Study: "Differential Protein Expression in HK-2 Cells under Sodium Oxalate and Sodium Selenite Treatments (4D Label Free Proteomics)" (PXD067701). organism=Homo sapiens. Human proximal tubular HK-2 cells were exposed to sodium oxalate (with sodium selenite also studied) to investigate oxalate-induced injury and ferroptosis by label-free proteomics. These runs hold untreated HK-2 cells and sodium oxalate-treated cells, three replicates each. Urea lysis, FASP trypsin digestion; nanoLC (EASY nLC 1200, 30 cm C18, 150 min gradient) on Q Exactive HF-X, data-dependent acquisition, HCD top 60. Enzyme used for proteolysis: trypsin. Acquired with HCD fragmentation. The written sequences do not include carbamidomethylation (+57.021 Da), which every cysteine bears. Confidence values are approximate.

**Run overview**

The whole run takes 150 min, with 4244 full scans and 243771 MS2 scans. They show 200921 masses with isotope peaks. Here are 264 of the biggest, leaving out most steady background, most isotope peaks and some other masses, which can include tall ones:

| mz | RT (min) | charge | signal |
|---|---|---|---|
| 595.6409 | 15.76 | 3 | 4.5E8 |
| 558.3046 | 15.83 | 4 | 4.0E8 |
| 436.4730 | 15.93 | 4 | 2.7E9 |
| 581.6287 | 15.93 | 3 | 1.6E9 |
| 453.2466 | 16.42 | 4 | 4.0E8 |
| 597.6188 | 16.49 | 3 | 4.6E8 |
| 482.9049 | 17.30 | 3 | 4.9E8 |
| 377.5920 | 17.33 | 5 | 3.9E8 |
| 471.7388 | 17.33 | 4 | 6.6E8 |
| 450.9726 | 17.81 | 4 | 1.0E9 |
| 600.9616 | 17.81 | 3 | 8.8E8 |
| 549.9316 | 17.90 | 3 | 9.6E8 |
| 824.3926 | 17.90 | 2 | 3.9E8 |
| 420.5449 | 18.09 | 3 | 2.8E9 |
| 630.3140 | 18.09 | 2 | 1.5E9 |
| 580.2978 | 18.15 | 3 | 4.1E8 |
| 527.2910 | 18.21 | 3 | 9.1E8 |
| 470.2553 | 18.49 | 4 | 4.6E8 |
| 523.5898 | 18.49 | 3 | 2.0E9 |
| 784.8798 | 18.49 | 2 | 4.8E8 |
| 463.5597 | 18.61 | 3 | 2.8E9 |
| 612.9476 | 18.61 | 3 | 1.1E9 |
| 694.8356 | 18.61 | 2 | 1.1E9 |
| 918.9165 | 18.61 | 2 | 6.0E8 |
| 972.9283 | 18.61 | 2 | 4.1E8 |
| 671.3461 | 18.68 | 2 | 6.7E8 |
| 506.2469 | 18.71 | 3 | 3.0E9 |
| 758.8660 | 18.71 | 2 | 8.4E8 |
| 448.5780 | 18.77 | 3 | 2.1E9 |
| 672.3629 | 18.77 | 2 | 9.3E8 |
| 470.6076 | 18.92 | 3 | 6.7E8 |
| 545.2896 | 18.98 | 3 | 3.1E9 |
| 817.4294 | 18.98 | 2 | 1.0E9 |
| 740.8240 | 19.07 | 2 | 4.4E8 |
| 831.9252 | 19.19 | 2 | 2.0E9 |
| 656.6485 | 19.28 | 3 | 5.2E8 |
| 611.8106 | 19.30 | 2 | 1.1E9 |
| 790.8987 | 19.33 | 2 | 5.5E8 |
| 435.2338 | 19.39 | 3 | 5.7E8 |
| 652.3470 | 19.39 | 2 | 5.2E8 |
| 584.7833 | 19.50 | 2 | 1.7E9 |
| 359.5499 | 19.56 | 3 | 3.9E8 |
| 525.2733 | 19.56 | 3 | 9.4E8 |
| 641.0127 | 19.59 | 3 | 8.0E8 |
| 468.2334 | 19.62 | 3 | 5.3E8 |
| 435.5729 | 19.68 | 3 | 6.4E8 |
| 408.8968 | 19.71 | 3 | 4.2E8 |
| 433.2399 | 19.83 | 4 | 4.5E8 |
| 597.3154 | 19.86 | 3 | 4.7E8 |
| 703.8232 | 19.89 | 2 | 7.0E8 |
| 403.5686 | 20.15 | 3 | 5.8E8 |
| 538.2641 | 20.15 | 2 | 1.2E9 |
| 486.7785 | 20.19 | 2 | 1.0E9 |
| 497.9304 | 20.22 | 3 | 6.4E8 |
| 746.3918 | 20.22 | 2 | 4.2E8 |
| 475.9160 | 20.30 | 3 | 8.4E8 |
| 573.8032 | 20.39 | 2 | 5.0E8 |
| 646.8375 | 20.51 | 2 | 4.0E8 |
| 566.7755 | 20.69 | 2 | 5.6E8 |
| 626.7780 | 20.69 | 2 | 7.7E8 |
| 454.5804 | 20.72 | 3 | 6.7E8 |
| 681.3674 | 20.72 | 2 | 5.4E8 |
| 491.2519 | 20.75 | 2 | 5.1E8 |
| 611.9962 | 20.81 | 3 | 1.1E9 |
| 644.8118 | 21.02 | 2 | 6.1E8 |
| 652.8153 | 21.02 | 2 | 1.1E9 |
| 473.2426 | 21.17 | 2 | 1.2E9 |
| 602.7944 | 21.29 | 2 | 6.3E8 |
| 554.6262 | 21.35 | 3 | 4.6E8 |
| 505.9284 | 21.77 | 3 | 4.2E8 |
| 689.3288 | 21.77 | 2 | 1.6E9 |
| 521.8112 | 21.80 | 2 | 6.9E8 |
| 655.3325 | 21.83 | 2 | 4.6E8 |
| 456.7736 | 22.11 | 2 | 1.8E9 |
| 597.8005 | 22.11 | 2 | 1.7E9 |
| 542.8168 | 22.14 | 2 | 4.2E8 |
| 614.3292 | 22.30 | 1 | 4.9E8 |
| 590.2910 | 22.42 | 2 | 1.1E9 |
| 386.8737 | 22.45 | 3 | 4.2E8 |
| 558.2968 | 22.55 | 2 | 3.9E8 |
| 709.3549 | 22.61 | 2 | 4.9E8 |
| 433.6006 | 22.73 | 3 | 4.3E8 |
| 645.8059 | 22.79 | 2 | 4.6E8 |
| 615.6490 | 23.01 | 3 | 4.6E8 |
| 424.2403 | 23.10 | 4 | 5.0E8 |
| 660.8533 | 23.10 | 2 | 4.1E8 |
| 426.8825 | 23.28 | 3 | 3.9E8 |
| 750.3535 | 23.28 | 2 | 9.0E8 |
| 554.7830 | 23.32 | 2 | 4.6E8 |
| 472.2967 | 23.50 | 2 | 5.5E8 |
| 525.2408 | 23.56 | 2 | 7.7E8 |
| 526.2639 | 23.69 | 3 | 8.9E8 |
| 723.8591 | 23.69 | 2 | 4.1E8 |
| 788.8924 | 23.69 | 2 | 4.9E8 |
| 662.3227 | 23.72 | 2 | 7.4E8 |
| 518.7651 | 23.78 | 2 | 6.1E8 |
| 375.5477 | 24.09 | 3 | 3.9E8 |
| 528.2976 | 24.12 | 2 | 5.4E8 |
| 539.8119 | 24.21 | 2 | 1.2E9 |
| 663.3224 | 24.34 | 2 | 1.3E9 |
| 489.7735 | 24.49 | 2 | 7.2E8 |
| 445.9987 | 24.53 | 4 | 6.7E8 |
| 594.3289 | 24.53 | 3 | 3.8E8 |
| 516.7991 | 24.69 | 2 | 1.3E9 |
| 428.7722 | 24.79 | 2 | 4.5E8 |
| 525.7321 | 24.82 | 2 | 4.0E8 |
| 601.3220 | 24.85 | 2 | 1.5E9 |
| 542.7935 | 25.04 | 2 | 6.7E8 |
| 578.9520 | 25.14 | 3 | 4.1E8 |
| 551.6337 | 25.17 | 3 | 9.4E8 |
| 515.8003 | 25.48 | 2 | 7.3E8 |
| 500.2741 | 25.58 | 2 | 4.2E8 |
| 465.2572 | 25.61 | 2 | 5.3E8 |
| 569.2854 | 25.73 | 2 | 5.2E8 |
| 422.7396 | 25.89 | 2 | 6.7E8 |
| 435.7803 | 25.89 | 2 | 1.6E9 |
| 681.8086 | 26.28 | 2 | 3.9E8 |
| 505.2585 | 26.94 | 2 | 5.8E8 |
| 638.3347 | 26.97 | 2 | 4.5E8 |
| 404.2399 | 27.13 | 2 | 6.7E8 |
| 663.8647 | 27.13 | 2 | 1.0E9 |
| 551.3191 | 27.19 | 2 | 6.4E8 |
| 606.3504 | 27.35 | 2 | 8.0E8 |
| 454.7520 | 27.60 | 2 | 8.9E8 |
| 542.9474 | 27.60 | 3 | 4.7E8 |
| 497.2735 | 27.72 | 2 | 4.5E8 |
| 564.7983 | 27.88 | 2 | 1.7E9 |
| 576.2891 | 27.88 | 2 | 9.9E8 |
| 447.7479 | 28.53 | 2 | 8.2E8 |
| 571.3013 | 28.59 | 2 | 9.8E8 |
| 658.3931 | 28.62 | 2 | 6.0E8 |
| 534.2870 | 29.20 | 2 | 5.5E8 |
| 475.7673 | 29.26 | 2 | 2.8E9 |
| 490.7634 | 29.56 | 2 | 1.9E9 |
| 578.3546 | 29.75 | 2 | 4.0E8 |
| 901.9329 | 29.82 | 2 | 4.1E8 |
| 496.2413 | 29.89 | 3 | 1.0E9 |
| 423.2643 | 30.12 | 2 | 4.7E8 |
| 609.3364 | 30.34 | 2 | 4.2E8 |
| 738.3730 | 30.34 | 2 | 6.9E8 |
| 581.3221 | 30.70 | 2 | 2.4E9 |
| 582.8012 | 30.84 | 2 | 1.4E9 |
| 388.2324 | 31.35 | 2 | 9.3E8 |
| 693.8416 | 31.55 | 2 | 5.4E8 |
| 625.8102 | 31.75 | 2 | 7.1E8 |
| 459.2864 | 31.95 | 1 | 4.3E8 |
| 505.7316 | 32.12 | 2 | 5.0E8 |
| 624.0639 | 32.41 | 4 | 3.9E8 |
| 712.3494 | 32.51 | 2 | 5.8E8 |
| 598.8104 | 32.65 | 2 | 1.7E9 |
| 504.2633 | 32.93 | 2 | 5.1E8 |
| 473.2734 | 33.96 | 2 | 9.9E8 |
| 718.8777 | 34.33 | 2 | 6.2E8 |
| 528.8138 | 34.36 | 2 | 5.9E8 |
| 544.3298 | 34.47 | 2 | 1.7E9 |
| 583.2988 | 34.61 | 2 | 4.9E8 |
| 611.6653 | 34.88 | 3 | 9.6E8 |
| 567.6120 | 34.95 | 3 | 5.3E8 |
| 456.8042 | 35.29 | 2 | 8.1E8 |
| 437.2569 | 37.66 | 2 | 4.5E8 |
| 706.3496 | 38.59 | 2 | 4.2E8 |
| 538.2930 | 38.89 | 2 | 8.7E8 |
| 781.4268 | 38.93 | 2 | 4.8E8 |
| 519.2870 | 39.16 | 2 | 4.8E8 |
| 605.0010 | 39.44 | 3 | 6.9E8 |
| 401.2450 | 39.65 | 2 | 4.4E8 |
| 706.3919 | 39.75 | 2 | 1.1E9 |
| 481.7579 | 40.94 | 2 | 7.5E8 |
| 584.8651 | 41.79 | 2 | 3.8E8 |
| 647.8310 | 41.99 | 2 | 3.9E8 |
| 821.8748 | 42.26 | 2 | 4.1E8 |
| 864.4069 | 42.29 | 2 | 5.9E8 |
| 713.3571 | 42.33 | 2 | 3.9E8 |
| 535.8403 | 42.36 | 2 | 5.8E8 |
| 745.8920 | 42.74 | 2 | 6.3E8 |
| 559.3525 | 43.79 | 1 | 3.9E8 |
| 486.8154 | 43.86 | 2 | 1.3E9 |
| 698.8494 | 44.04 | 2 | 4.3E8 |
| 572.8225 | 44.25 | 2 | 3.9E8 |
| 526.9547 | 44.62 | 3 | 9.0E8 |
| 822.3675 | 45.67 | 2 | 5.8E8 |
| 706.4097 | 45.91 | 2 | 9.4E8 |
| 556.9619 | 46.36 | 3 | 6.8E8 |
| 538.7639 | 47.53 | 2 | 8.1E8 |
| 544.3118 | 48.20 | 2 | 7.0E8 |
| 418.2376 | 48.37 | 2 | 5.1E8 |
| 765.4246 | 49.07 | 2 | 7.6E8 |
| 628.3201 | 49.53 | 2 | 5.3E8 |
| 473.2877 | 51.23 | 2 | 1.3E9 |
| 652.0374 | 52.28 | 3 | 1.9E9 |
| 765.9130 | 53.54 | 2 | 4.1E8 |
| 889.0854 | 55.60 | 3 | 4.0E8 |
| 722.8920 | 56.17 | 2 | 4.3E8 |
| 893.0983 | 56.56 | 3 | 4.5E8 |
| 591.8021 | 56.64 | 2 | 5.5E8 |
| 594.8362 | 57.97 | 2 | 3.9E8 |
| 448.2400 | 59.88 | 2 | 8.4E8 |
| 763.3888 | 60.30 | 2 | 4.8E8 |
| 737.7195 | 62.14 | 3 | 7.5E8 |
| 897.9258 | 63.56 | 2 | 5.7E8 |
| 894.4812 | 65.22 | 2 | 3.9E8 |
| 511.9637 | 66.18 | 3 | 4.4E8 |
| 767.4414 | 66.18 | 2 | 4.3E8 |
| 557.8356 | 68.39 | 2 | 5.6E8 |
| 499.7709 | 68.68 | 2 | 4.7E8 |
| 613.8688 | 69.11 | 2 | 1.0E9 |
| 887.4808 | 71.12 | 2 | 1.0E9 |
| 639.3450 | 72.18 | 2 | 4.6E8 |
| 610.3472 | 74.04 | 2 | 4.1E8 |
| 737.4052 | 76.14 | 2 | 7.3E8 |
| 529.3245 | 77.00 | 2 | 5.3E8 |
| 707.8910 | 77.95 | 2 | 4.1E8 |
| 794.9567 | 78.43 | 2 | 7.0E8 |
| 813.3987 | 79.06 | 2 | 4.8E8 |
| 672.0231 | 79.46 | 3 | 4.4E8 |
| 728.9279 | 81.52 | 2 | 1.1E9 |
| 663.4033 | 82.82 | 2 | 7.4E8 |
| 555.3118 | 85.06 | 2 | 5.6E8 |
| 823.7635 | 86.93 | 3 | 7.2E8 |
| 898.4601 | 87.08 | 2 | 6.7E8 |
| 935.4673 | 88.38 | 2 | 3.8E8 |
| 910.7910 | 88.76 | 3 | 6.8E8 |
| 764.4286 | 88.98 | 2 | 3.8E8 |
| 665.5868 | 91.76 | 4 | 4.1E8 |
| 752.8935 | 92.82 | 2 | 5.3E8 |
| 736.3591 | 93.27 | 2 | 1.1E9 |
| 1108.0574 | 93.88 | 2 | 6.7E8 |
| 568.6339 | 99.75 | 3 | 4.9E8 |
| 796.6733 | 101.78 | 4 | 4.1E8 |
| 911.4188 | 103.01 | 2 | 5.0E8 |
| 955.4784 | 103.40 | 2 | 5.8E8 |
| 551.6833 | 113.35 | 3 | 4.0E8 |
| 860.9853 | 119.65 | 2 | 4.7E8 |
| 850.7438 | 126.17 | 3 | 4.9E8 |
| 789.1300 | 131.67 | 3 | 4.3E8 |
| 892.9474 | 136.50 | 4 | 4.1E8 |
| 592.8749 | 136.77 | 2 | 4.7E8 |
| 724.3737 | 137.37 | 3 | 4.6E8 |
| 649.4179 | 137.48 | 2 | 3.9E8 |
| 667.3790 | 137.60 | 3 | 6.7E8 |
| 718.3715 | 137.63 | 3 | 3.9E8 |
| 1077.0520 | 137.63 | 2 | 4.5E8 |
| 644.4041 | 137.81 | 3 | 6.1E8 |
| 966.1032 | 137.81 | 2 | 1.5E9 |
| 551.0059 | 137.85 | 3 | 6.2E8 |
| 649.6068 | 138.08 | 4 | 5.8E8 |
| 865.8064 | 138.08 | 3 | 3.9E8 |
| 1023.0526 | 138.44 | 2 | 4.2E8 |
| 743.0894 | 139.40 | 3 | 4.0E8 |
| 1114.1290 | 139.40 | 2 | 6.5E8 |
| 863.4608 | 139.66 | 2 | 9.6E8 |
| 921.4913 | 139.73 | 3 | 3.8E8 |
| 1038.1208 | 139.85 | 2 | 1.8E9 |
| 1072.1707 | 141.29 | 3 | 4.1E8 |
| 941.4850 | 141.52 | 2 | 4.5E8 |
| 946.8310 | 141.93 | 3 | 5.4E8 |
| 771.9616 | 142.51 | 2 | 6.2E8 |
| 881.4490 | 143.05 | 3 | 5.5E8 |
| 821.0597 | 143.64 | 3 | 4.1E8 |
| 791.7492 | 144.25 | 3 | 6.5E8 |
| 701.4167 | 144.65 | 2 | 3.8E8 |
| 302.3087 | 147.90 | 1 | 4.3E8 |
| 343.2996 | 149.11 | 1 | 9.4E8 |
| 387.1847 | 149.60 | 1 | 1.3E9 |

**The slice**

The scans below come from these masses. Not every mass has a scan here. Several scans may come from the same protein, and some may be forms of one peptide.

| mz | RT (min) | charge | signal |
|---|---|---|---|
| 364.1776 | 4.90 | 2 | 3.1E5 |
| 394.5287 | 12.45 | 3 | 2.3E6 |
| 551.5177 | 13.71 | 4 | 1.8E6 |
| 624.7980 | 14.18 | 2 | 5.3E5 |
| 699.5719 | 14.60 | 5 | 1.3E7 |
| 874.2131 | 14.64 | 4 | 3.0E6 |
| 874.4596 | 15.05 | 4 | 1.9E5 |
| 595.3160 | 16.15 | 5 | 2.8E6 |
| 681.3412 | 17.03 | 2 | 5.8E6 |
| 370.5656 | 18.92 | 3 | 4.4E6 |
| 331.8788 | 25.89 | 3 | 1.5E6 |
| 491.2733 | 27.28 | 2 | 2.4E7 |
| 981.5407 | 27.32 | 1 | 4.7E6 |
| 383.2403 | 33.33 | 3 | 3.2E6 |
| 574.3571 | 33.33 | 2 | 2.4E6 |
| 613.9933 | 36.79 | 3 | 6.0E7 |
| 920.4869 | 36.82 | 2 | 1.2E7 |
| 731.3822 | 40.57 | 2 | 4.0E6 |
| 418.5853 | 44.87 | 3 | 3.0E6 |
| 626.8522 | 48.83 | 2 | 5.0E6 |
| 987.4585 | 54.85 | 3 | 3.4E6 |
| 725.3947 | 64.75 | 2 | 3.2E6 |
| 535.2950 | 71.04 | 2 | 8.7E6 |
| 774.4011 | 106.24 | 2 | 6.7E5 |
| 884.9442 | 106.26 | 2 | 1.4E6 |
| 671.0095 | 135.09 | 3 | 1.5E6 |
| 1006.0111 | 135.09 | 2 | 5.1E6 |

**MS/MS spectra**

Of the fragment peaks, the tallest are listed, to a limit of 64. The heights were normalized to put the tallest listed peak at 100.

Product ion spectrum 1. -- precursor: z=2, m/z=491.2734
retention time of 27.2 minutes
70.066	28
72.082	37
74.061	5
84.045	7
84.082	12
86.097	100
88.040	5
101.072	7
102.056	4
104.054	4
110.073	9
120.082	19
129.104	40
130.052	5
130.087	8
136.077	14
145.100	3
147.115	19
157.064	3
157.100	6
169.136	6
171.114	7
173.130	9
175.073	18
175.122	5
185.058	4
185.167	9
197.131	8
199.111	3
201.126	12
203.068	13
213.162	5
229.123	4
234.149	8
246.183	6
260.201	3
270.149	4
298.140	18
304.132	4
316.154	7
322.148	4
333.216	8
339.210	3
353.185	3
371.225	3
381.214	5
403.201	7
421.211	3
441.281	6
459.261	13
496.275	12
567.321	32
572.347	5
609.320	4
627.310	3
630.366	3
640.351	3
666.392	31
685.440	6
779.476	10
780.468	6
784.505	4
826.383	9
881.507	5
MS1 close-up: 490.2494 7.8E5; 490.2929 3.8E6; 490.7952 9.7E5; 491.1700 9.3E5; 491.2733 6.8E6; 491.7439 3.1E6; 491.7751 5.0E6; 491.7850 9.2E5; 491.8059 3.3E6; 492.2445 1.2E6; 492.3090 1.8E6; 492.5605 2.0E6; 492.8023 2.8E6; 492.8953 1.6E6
Identified fragments:
147.115 → y1
246.183 → y2
333.216 → y3
496.275 → y4
567.321 → y5
666.392 → y6
779.476 → y7
203.068 → b2
316.154 → b3
129.104 → y1-H2O
130.087 → y1-NH3
185.058 → b2-H2O
298.140 → b3-H2O
88.040 → a1
175.073 → a2
171.114 → internal VA
173.130 → internal SL-CO
185.167 → internal LV-CO
201.126 → internal SL
213.162 → internal LV
421.211 → internal VAYS
72.082 → imm(V)
84.082 → imm(K-NH3)
86.097 → imm(L/I)
136.077 → imm(Y)
Plausible peptides:
  DSLVAYSVK (confidence 99%)

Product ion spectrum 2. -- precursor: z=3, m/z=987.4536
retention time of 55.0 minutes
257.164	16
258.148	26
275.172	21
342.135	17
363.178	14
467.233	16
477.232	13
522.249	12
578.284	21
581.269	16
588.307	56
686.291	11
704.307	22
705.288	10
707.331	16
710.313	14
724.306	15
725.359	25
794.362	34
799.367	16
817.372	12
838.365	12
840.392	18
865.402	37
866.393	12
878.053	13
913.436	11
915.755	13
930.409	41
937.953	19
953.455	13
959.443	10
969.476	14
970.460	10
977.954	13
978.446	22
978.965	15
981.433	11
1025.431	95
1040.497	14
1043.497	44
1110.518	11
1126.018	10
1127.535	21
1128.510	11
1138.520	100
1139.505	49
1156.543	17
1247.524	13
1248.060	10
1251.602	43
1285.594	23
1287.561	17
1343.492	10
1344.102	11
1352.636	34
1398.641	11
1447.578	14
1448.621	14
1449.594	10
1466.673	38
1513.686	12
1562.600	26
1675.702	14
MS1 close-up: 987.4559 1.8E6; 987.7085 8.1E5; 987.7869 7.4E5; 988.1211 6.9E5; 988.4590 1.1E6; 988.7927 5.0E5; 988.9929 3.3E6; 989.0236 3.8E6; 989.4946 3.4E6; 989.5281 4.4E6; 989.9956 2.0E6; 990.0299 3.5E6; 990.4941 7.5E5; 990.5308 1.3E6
Identified fragments:
275.172 → y2
588.307 → y5
725.359 → y6
363.178 → y6++
840.392 → y7
953.455 → y8
477.232 → y8++
1040.497 → y9
1127.535 → y10
1287.561 → y11
1447.578 → y12
724.306 → y12++
1562.600 → y13
1675.702 → y14
838.365 → y14++
1126.018 → y19++
1247.524 → y21++
467.233 → b4
581.269 → b5
710.313 → b6
930.409 → b8
1043.497 → b9
522.249 → b9++
1156.543 → b10
1285.594 → b11
258.148 → y2-NH3
1110.518 → y10-NH3
981.433 → parent-H2O+++
Plausible peptides:
  TDLHNEGYILELDCCSSLDHPTDQK (confidence 99%)

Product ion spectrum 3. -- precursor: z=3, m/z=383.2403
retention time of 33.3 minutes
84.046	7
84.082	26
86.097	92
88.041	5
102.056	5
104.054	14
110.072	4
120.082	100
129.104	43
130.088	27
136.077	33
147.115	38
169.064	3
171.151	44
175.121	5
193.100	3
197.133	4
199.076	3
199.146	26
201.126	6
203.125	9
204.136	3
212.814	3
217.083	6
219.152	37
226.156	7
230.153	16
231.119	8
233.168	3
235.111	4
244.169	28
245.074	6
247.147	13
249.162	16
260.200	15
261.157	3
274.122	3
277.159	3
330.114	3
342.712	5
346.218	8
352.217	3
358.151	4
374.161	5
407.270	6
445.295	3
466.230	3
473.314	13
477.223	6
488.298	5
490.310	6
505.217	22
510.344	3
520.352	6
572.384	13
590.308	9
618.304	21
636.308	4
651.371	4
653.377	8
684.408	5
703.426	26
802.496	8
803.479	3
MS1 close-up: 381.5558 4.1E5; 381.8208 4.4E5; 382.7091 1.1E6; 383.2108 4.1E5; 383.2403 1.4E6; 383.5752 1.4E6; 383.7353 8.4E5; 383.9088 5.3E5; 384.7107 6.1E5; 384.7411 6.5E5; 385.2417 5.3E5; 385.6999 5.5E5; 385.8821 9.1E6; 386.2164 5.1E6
Identified fragments:
147.115 → y1
244.169 → y2
473.314 → y4
572.384 → y5
703.426 → y6
352.217 → y6++
802.496 → y7
247.147 → b2
346.218 → b3
129.104 → y1-H2O
130.088 → y1-NH3
226.156 → y2-H2O
219.152 → a2
84.082 → imm(K-NH3)
104.054 → imm(M)
120.082 → imm(F)
Plausible peptides:
  FVVVMVTKPK (confidence 99%)

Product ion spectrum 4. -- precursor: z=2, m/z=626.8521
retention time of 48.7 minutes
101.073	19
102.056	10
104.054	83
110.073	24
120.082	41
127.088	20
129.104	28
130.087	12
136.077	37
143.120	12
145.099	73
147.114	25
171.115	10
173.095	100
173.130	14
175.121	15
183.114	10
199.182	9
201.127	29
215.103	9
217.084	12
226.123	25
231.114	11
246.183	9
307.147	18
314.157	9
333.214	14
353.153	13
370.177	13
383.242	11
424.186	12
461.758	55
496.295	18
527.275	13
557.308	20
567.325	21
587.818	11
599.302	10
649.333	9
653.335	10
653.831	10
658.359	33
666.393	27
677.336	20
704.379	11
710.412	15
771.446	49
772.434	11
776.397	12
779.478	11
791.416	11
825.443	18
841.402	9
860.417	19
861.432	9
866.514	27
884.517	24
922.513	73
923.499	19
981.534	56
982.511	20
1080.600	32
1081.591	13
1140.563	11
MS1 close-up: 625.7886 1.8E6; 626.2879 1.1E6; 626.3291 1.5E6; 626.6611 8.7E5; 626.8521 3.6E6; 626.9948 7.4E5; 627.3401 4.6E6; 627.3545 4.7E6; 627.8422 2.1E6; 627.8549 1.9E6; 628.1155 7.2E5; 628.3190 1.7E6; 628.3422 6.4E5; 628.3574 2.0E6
Compared with scan 1, the neutral mass is about 271.16 Da heavier. Shared peaks include scan 1's y1, y2, y3, y5, y6 and y7.
Identified fragments:
147.114 → y1
246.183 → y2
333.214 → y3
567.325 → y5
666.393 → y6
779.478 → y7
866.514 → y8
981.534 → y9
1080.600 → y10
173.095 → b2
129.104 → y1-H2O
130.087 → y1-NH3
145.099 → a2
136.077 → imm(Y)
Plausible peptides:
  TAVDSLVAYSVK (confidence 99%)
Likely also present: SGPQILTPLGDR/2 at m/z 627.36, with y1 175.121, b4 370.177, y5 557.308, y6 658.359, y7 771.446

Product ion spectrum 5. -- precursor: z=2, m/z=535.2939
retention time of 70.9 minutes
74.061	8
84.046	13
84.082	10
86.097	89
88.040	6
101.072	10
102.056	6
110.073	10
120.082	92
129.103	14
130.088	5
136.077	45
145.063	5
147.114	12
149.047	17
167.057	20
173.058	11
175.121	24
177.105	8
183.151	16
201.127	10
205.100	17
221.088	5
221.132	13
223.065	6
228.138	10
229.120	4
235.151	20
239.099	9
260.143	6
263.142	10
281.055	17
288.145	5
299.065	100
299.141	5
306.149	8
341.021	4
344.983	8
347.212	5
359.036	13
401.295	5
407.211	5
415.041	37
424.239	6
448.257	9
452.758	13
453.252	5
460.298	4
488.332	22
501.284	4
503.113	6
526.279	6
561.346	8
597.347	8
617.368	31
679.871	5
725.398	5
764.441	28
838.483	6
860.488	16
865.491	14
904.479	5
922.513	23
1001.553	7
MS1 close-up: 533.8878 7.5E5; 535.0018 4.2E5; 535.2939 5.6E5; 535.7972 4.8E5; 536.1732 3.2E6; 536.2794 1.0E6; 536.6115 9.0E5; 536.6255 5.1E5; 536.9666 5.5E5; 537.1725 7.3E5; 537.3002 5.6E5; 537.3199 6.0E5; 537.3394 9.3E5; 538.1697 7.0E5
Identified fragments:
175.121 → y1
401.295 → y3
617.368 → y5
764.441 → y6
865.491 → y7
922.513 → y8
205.100 → b2
306.149 → b3
424.239 → y7-H2O++
452.758 → y8-H2O++
177.105 → a2
74.061 → imm(T)
84.046 → imm(E-H2O)
86.097 → imm(L/I)
102.056 → imm(E)
120.082 → imm(F)
Plausible peptides:
  FGTFESILR (confidence 99%)

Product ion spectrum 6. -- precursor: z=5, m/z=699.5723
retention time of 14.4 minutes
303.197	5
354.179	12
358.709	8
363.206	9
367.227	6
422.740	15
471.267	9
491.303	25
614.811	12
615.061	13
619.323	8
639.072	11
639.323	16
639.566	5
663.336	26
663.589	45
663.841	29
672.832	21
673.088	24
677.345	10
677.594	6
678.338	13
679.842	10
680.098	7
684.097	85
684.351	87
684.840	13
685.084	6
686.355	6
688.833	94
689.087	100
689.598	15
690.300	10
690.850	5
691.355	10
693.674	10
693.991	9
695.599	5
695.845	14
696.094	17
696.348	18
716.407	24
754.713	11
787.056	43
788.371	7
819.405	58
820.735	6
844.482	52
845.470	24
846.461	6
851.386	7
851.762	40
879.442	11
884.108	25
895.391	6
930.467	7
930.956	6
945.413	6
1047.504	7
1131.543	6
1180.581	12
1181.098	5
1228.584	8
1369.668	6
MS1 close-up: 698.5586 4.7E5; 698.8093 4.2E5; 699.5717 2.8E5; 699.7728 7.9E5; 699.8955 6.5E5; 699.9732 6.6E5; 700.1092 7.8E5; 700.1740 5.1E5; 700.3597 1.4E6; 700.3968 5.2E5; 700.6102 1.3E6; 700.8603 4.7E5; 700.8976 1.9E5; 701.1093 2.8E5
Identified fragments:
879.442 → y8
1369.668 → y12
930.467 → y16++
1047.504 → y18++
1131.543 → y20++
754.713 → y20+++
787.056 → y21+++
1228.584 → y22++
819.405 → y22+++
851.762 → y23+++
884.108 → y24+++
491.303 → b5
716.407 → b7
358.709 → b7++
844.482 → b8
422.740 → b8++
471.267 → b9++
354.179 → internal PQQ
619.323 → internal PPAPQQ
Plausible peptides:
  KPPPAPQQPPPPPAPHPQQHPQQHPQNQAHGK (confidence 90%)

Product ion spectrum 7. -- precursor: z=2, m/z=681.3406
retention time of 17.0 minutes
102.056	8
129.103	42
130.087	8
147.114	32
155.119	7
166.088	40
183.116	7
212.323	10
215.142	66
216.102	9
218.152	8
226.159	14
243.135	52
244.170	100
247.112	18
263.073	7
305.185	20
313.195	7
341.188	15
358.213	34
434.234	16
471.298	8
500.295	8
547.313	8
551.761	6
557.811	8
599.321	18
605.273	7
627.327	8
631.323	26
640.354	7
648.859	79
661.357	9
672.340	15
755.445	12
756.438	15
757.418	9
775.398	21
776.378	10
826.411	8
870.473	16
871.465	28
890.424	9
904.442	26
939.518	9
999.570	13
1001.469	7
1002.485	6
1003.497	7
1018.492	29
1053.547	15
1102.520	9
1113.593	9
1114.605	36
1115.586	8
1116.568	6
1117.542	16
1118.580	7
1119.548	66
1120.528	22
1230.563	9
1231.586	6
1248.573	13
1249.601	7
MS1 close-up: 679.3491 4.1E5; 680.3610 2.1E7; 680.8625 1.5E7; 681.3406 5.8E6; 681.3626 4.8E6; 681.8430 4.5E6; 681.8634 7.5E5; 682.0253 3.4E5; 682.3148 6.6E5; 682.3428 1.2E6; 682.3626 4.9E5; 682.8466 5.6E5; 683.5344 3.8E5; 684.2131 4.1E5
Identified fragments:
147.114 → y1
218.152 → y2
305.185 → y3
434.234 → y4
547.313 → y5
661.357 → y6
775.398 → y7
904.442 → y8
1018.492 → y9
1119.548 → y10
1248.573 → y11
243.135 → b2
129.103 → y1-H2O
130.087 → y1-NH3
1001.469 → y9-NH3
1102.520 → y10-NH3
551.761 → y10-NH3++
1230.563 → y11-H2O
215.142 → a2
672.340 → parent-H2O++
102.056 → imm(E)
Plausible peptides:
  IETNENNLESAK (confidence 99%)

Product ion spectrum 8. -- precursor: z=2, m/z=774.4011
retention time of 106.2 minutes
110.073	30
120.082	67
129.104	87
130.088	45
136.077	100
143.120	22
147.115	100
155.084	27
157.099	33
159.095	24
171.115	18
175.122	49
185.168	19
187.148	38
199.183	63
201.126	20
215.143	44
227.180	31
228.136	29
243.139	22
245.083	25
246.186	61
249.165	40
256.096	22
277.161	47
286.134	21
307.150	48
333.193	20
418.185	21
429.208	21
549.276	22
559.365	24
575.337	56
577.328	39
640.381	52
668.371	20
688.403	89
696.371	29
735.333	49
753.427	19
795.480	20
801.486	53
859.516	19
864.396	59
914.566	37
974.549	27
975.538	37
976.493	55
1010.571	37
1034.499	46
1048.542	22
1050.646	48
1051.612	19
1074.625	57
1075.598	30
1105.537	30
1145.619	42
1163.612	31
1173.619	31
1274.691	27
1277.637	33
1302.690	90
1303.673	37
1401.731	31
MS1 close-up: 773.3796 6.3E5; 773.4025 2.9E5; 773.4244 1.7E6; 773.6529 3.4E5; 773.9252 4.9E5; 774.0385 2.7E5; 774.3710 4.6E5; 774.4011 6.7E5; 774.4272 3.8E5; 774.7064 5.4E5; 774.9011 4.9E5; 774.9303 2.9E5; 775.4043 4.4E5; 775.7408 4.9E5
Identified fragments:
175.122 → y1
333.193 → y3
559.365 → y5
688.403 → y6
801.486 → y7
914.566 → y8
1074.625 → y9
1145.619 → y10
1274.691 → y11
256.096 → b3-H2O
Plausible peptides:
  GTDEACLIEILASR (confidence 90%)

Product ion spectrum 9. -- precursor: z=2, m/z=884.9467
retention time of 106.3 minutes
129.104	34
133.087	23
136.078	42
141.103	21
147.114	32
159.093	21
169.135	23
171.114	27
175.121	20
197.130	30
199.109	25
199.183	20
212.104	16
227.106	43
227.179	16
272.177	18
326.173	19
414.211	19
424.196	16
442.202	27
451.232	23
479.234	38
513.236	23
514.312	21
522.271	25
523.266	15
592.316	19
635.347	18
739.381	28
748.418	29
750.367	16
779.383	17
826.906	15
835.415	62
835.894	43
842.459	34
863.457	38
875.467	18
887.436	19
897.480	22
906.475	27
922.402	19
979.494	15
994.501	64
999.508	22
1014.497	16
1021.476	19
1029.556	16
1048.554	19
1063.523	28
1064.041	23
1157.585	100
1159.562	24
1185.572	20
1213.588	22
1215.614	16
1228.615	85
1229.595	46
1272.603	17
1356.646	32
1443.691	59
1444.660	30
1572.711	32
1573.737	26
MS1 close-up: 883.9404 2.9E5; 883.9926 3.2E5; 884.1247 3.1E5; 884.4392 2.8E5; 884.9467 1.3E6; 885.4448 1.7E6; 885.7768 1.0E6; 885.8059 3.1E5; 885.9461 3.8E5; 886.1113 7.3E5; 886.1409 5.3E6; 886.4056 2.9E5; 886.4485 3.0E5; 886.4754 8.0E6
Identified fragments:
175.121 → y1
451.232 → y3
522.271 → y4
635.347 → y5
863.457 → y7
994.501 → y8
1157.585 → y9
1228.615 → y10
1356.646 → y11
1443.691 → y12
1572.711 → y13
197.130 → b2
326.173 → b3
1229.595 → b11-H2O
169.135 → a2
513.236 → internal PESQA
136.078 → imm(Y)
Plausible peptides:
  VPESQAYMDLLAFER (confidence 99%)

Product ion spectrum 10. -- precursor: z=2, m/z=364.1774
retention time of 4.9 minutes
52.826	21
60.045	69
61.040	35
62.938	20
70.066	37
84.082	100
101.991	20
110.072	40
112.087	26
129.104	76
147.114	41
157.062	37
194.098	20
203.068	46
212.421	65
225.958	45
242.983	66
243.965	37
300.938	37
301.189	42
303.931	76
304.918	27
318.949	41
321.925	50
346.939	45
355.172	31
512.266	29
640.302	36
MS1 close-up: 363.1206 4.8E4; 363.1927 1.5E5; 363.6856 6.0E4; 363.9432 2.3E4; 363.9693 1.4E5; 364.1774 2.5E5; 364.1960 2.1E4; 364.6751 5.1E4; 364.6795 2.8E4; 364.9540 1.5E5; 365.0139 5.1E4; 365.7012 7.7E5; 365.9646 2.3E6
Identified fragments:
147.114 → y1
301.189 → y3
640.302 → y6
203.068 → b2
129.104 → y1-H2O
60.045 → a1
355.172 → parent-H2O++
70.066 → imm(P)
84.082 → imm(K-NH3)
110.072 → imm(H)
Plausible peptides:
  SDSHGPK (confidence 90%)

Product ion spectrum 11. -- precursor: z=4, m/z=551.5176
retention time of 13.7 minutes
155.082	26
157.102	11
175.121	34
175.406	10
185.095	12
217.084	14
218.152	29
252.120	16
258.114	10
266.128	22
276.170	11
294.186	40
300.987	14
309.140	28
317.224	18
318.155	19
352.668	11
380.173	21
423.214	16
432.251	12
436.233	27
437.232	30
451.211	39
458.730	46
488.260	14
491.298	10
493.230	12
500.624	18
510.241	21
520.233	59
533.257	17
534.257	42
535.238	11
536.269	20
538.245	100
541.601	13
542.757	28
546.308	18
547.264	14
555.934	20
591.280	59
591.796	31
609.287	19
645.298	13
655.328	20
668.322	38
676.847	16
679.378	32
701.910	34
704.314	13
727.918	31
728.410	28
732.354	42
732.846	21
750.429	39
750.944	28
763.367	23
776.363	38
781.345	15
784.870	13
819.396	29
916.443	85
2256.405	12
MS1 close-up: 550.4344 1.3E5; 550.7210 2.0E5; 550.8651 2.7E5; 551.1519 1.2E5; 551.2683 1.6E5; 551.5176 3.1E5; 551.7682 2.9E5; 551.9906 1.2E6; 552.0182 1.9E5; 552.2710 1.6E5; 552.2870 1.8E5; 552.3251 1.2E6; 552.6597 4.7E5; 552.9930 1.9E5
Identified fragments:
218.152 → y2
317.224 → y3
432.251 → y4
547.264 → y5
732.354 → y8
819.396 → y9
916.443 → y10
458.730 → y10++
591.280 → y13++
676.847 → y14++
784.870 → y16++
555.934 → y17+++
380.173 → b5
451.211 → b6
538.245 → b7
318.155 → b8++
510.241 → b17+++
668.322 → y14-NH3++
732.846 → y15-NH3++
776.363 → y16-NH3++
520.233 → b7-H2O
309.140 → b8-H2O++
704.314 → b9-H2O
352.668 → b9-H2O++
423.214 → a6
185.095 → internal SP
217.084 → internal SE
266.128 → internal HGA
437.232 → internal K(+43.01)GAH
Plausible peptides:
  GGHGAASPSEK(+43.01)GAHPSGGADDVAK (confidence 85%)

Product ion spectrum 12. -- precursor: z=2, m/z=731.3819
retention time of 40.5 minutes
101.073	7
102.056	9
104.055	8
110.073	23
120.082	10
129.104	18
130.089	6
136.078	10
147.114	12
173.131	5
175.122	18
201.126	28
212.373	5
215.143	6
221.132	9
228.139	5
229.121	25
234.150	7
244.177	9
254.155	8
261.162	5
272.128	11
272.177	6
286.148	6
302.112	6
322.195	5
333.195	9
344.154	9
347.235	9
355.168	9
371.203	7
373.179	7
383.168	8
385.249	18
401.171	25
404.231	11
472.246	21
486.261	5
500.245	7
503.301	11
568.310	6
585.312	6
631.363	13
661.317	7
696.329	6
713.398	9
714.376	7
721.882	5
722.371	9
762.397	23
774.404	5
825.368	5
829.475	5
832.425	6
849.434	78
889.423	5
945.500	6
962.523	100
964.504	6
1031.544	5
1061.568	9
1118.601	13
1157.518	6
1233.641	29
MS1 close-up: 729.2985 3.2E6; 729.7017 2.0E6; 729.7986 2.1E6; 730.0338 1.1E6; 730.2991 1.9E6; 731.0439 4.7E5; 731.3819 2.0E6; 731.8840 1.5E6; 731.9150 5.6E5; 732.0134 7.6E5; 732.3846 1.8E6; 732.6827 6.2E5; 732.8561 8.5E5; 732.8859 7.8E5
Identified fragments:
175.122 → y1
333.195 → y3
404.231 → y4
503.301 → y5
631.363 → y6
762.397 → y7
849.434 → y8
962.523 → y9
1118.601 → y11
1233.641 → y12
229.121 → b2
344.154 → b3
401.171 → b4
500.245 → b5
945.500 → y9-NH3
201.126 → a2
373.179 → a4
472.246 → a5
722.371 → parent-H2O++
228.139 → internal QV
272.128 → internal DGV
101.073 → imm(Q)
102.056 → imm(E)
104.055 → imm(M)
Plausible peptides:
  VEDGVLSMQVASAR (confidence 99%)

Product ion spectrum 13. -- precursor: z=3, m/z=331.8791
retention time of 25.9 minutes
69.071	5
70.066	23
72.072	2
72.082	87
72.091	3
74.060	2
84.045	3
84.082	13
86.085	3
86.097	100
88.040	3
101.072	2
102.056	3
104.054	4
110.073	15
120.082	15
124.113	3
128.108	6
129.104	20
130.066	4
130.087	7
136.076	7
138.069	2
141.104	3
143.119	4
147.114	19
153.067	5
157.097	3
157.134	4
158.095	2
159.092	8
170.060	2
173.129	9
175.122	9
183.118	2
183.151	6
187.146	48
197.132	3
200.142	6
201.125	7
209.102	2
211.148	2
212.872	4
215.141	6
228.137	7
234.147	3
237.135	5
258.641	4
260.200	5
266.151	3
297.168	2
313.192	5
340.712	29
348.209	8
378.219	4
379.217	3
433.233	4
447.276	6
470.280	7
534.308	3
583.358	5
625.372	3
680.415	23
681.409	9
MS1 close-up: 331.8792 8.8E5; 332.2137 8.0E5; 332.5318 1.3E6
Identified fragments:
147.114 → y1
74.060 → y1++
234.147 → y2
470.280 → y4
583.358 → y5
680.415 → y6
340.712 → y6++
201.125 → b2
129.104 → y1-H2O
130.087 → y1-NH3
183.118 → b2-H2O
173.129 → a2
183.151 → internal IP-CO
187.146 → internal TI-CO
197.132 → internal TI-H2O
211.148 → internal IP
215.141 → internal TI
237.135 → internal HV
348.209 → internal PLH
447.276 → internal PLHV
534.308 → internal PLHVS
70.066 → imm(P)
72.082 → imm(V)
84.082 → imm(K-NH3)
86.097 → imm(L/I)
110.073 → imm(H)
Plausible peptides:
  VTIPLHVSK (confidence 99%)

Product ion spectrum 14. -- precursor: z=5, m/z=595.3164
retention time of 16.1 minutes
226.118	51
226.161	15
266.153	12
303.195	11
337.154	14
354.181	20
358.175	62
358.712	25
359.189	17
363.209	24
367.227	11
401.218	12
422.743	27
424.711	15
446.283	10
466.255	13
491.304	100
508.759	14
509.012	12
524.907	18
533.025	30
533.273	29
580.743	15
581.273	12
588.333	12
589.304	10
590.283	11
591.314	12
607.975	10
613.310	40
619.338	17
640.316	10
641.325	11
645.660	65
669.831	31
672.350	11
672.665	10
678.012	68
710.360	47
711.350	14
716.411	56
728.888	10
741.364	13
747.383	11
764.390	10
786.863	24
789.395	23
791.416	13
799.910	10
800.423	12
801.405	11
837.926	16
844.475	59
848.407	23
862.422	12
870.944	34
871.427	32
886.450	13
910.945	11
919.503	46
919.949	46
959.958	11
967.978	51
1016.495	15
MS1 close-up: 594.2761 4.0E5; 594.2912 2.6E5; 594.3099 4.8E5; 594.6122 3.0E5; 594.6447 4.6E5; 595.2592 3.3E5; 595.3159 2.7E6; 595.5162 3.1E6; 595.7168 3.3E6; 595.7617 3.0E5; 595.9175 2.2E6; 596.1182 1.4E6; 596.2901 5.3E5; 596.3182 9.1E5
Compared with scan 6, this peptide measures about 521.28 Da lighter. Shared peaks include scan 6's b5, b7, b7++, b8 and b8++. Moved by the same mass, divided by the ion's charge: that scan's y12 to 848.407 (y7 here), y16++ to 669.831 (y11++ here), y18++ to 786.863 (y13++ here), y21+++ to 613.310 (y16+++ here), y22+++ to 645.660 (y17+++ here).
Identified fragments:
358.175 → y3
848.407 → y7
424.711 → y7++
669.831 → y11++
786.863 → y13++
870.944 → y15++
613.310 → y16+++
967.978 → y17++
645.660 → y17+++
1016.495 → y18++
678.012 → y18+++
710.360 → y19+++
226.161 → b2
491.304 → b5
716.411 → b7
358.712 → b7++
844.475 → b8
422.743 → b8++
862.422 → y15-NH3++
910.945 → y16-NH3++
266.153 → internal PPA
354.181 → internal PQQ
363.209 → internal PPPA
Plausible peptides:
  KPPPAPQQPPPPPAPHPQQHPQQHPQN (confidence 90%)

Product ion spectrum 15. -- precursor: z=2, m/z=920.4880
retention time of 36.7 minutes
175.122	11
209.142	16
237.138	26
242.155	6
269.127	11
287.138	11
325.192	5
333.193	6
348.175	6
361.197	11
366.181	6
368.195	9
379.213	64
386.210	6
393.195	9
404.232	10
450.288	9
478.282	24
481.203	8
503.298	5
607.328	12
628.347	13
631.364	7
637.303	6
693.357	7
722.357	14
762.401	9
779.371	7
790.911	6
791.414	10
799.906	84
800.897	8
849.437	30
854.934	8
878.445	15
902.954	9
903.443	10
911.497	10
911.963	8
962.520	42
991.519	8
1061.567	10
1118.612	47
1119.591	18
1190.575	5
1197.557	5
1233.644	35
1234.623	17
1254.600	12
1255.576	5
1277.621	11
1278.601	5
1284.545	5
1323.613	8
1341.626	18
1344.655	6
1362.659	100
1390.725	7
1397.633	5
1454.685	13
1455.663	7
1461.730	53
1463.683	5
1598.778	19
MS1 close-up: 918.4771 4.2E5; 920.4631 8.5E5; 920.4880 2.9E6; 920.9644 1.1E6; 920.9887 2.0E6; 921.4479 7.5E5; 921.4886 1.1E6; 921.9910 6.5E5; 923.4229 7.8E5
Relative to scan 12, this peptide measures about 378.21 Da heavier. The peaks in common include scan 12's y4, y5, y6, y7, y8, y9, y11 and y12. Moved by the same mass: scan 12's b2 to 607.328 (b5 here), b3 to 722.357 (b6 here), b4 to 779.371 (b7 here), b5 to 878.445 (b8 here).
Identified fragments:
175.122 → y1
333.193 → y3
404.232 → y4
503.298 → y5
631.364 → y6
762.401 → y7
849.437 → y8
962.520 → y9
1118.612 → y11
1233.644 → y12
1362.659 → y13
1461.730 → y14
799.906 → y15++
242.155 → b2
379.213 → b3
478.282 → b4
607.328 → b5
722.357 → b6
779.371 → b7
878.445 → b8
991.519 → b9
1344.655 → y13-H2O
790.911 → y15-H2O++
854.934 → y16-H2O++
361.197 → b3-H2O
450.288 → a4
911.963 → parent-NH3++
209.142 → internal HV-CO
237.138 → internal HV
366.181 → internal HVE
386.210 → internal QVAS
791.414 → y15-H2O++ isotope
Plausible peptides:
  LQHVEDGVLSMQVASAR (confidence 99%)

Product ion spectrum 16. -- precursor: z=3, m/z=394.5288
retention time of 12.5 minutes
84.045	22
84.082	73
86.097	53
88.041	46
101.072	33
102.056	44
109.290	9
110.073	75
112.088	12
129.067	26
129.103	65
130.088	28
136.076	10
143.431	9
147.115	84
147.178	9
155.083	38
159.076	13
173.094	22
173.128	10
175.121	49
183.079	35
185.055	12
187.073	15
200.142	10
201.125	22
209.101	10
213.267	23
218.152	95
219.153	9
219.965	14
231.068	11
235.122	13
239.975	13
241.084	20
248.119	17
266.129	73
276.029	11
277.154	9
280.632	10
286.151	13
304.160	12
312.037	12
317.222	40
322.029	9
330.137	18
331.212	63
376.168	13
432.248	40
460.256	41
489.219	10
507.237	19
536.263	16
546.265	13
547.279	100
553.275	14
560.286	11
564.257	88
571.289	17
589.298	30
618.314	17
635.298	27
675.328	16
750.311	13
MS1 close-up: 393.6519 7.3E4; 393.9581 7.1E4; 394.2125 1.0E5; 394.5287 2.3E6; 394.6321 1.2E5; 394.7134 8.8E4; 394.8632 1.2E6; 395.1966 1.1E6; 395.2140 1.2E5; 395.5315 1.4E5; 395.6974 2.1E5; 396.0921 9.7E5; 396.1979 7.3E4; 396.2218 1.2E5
Compared with scan 11, this peptide measures about 1021.48 Da lighter. Shared peaks include scan 11's y2, y3 and y4.
Identified fragments:
147.115 → y1
218.152 → y2
317.222 → y3
432.248 → y4
547.279 → y5
618.314 → y6
675.328 → y7
129.067 → b2
266.129 → b3
507.237 → b6
564.257 → b7
635.298 → b8
129.103 → y1-H2O
130.088 → y1-NH3
200.142 → y2-H2O
201.125 → y2-NH3
248.119 → b3-H2O
489.219 → b6-H2O
101.072 → a2
536.263 → a7
159.076 → internal AD-CO
187.073 → internal AD
235.122 → internal HP
84.082 → imm(K-NH3)
88.041 → imm(D)
110.073 → imm(H)
Plausible peptides:
  GAHPSGGADDVAK (confidence 99%)

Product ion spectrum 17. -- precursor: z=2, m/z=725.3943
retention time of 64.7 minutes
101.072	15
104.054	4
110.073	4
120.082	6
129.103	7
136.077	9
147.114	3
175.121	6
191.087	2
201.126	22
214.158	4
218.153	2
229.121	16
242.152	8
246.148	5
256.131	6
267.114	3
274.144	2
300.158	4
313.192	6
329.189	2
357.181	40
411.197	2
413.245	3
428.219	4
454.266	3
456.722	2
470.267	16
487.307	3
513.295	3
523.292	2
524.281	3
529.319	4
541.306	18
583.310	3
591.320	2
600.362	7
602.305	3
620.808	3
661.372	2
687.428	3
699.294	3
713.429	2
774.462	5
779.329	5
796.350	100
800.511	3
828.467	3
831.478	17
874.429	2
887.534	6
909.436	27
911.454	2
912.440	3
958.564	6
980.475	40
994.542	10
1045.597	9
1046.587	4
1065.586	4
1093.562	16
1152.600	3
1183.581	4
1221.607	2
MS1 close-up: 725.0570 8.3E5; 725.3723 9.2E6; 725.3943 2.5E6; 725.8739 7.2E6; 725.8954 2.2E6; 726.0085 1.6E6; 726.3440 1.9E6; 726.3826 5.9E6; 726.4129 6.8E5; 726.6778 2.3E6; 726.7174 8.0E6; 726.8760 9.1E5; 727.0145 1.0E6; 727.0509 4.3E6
Identified fragments:
147.114 → y1
218.153 → y2
800.511 → y8
887.534 → y9
958.564 → y10
1045.597 → y11
523.292 → y11++
274.144 → b3
129.103 → y1-H2O
201.126 → y2-NH3
256.131 → b3-H2O
246.148 → a3
104.054 → imm(M)
Plausible peptides:
  VSSMSASADVLALAK (confidence 75%)

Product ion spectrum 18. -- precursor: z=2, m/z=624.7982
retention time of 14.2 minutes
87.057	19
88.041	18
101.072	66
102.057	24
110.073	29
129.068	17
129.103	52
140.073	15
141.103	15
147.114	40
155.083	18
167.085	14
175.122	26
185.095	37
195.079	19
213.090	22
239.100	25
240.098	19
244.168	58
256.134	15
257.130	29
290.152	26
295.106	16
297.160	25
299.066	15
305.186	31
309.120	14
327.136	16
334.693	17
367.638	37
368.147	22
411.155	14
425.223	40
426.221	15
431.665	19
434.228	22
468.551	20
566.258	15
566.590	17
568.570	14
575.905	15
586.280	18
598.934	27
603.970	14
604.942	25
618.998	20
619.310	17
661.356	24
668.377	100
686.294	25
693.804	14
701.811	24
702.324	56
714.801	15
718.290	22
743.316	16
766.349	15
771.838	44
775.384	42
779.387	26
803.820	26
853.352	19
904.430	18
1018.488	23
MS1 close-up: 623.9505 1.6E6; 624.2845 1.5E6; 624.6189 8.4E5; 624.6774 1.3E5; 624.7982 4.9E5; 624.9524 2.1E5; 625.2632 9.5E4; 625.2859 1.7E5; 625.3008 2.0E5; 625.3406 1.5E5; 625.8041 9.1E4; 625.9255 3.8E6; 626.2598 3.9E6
Against scan 7, this peptide measures about 113.08 Da lighter. Shared peaks include that scan's y1, y3, y4, y6 and y9.
Identified fragments:
147.114 → y1
305.186 → y3
434.228 → y4
661.356 → y6
1018.488 → y9
129.103 → y1-H2O
213.090 → b2-H2O
327.136 → b3-H2O
102.057 → a1
87.057 → imm(N)
Plausible peptides:
  ETNENNLESAK (confidence 95%)

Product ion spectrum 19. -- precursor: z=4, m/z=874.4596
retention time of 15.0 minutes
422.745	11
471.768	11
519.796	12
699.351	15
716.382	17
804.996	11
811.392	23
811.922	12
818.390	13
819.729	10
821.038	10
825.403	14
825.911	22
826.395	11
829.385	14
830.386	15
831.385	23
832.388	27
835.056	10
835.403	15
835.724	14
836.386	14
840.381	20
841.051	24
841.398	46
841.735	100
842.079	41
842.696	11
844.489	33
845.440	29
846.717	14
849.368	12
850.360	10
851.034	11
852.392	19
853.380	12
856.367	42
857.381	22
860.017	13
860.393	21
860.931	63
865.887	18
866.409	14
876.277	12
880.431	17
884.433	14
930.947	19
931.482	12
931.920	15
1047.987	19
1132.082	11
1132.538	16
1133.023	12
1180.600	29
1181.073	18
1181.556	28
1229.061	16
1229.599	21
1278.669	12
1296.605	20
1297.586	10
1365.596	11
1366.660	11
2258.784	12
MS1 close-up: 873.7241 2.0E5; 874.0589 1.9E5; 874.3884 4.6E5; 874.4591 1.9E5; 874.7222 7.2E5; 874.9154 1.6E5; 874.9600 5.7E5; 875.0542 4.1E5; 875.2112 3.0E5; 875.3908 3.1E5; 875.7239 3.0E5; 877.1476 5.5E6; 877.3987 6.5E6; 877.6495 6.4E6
Identified fragments: no assignments
Plausible peptides: unidentified

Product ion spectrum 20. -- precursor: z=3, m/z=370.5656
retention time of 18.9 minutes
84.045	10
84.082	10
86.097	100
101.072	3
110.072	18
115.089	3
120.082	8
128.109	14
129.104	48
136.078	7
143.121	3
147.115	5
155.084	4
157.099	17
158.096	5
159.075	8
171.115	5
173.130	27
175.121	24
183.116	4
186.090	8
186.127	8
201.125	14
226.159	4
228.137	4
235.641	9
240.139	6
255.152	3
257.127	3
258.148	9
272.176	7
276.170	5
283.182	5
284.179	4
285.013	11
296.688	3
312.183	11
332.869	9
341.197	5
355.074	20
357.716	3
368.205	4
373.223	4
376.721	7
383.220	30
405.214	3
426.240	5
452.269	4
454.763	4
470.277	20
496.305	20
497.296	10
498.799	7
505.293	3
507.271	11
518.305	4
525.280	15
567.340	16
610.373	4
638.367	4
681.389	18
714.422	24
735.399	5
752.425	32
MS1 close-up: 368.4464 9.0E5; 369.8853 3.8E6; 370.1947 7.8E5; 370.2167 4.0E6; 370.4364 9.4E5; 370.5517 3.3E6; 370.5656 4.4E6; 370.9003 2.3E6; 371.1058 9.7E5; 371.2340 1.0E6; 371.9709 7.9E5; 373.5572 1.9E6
Identified fragments:
175.121 → y1
312.183 → y2
284.179 → y4++
714.422 → y5
357.716 → y5++
186.127 → b2
283.182 → b3
272.176 → b5++
158.096 → y1-NH3
84.082 → imm(K-NH3)
86.097 → imm(L/I)
110.072 → imm(H)
120.082 → imm(F)
Plausible peptides:
  GKPLFVRHR (confidence 55%)

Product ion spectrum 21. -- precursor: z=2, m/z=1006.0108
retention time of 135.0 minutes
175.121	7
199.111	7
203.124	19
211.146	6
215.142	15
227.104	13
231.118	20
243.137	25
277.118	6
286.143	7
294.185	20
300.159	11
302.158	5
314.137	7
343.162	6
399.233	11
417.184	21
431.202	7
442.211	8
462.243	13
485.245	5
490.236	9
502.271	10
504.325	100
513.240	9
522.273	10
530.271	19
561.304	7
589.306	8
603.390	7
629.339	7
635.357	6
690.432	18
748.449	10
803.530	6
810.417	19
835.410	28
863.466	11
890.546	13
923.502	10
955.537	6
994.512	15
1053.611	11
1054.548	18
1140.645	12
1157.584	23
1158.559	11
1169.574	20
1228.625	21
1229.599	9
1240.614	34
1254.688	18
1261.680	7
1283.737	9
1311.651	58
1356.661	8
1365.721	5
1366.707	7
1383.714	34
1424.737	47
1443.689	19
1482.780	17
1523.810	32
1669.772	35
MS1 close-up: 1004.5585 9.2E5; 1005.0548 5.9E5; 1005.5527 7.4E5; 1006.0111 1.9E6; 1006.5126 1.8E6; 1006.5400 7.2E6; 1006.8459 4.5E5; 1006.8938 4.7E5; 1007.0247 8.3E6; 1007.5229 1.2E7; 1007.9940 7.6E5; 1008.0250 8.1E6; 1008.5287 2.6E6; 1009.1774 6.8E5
Compared with scan 9, this peptide measures about 242.13 Da heavier. Recurring here: scan 9's y4, y5, y7, y8, y9, y10, y11 and y12.
Identified fragments:
175.121 → y1
522.273 → y4
635.357 → y5
748.449 → y6
863.466 → y7
994.512 → y8
1157.584 → y9
1228.625 → y10
1356.661 → y11
1443.689 → y12
1669.772 → y14
835.410 → y14++
243.137 → b2
215.142 → a2
314.137 → internal PES
Plausible peptides:
  ELVPESQAYMDLLAFER (confidence 99%)
Likely also present: MVADLVENSYSISVPIFK/2 at m/z 1006.54, with b2 231.118, y2 294.185, b3 302.158, b4 417.184, y4 504.325, b5 530.271, y5 603.390, b6 629.339, y8 890.546, y9 1053.611, y10 1140.645, y11 1254.688

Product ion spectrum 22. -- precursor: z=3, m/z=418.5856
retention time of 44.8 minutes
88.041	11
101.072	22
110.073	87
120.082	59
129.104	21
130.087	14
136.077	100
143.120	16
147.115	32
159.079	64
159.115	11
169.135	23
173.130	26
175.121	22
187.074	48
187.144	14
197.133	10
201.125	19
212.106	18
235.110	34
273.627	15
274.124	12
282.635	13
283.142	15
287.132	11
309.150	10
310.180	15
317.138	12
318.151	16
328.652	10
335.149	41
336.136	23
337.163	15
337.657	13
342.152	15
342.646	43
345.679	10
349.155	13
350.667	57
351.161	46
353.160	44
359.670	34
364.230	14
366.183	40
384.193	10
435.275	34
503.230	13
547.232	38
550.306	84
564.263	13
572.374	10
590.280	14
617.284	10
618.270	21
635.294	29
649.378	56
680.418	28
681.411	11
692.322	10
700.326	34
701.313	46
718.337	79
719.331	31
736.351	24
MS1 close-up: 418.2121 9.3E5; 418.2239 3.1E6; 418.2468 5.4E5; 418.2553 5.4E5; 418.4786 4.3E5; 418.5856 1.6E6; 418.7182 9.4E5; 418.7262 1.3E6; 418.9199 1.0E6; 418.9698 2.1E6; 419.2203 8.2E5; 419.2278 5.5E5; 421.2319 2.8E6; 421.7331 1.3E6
Identified fragments:
147.115 → y1
680.418 → y6
129.104 → y1-H2O
130.087 → y1-NH3
110.073 → imm(H)
136.077 → imm(Y)
Plausible peptides:
  YPVTIPLHVSK (confidence 25%)

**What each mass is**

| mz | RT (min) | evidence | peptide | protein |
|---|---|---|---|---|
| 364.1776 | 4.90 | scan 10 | SDSHGPK | CKAP4 |
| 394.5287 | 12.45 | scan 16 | GAHPSGGADDVAK | CKAP4 |
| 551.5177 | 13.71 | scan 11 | GGHGAASPSEK(+43.01)GAHPSGGADDVAK | CKAP4 |
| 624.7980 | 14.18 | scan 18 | ETNENNLESAK | CKAP4 |
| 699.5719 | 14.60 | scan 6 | KPPPAPQQPPPPPAPHPQQHPQQHPQNQAHGK | CKAP4 |
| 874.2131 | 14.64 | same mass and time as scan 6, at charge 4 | KPPPAPQQPPPPPAPHPQQHPQQHPQNQAHGK | CKAP4 |
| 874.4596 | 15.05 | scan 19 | unlabelled | - |
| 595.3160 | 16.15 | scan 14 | KPPPAPQQPPPPPAPHPQQHPQQHPQN | CKAP4 |
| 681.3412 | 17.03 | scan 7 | IETNENNLESAK | CKAP4 |
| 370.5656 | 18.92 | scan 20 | GKPLFVRHR (uncertain) | UQCRFS1 (or a close relative), if the peptide is right |
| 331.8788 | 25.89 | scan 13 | VTIPLHVSK | RFTN1 |
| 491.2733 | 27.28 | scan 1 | DSLVAYSVK | CKAP4 |
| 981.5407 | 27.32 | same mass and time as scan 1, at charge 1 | DSLVAYSVK | CKAP4 |
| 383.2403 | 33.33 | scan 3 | FVVVMVTKPK | RAD23B |
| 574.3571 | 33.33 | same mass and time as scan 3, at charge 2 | FVVVMVTKPK | RAD23B |
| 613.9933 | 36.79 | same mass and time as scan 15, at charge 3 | LQHVEDGVLSMQVASAR | CKAP4 |
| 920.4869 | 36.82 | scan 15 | LQHVEDGVLSMQVASAR | CKAP4 |
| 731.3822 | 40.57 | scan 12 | VEDGVLSMQVASAR | CKAP4 |
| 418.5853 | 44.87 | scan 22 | YPVTIPLHVSK (only a guess) | RFTN1, if the peptide is right |
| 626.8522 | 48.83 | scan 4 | TAVDSLVAYSVK | CKAP4 |
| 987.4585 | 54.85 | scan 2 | TDLHNEGYILELDCCSSLDHPTDQK | RFTN1 |
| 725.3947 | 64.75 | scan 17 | VSSMSASADVLALAK (uncertain) | UQCRFS1 (or a close relative), if the peptide is right |
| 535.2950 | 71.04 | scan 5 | FGTFESILR | CKAP4 |
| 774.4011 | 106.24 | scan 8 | GTDEACLIEILASR | ANXA11 |
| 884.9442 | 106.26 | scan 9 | VPESQAYMDLLAFER | SMARCD1 (or a close relative) |
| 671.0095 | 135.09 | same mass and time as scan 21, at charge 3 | ELVPESQAYMDLLAFER | SMARCD1 (or a close relative) |
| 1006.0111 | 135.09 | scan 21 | ELVPESQAYMDLLAFER | SMARCD1 (or a close relative) |

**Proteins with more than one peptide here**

- Scans 1, 4, 5, 6, 7, 10, 11, 12, 14, 15, 16 and 18: 12 peptides of Cytoskeleton-associated protein 4 (CKAP4, Q07065). These scans cover residues 11-66, 169-177, 382-388, 413-429 and 555-578 of its 602 residues.
- Scans 2 and 13: 2 peptides of Raftlin (RFTN1, Q14699). These scans cover residues 115-139 and 298-306 of its 578 residues. Scan 22 may belong here too.
- Scans 9 and 21: 2 peptides of SWI/SNF-related matrix-associated actin-dependent regulator of chromatin subfamily D member 1 (SMARCD1, Q96GM5). These scans cover residues 139-155 of its 515 residues. Each could also come from a close relative.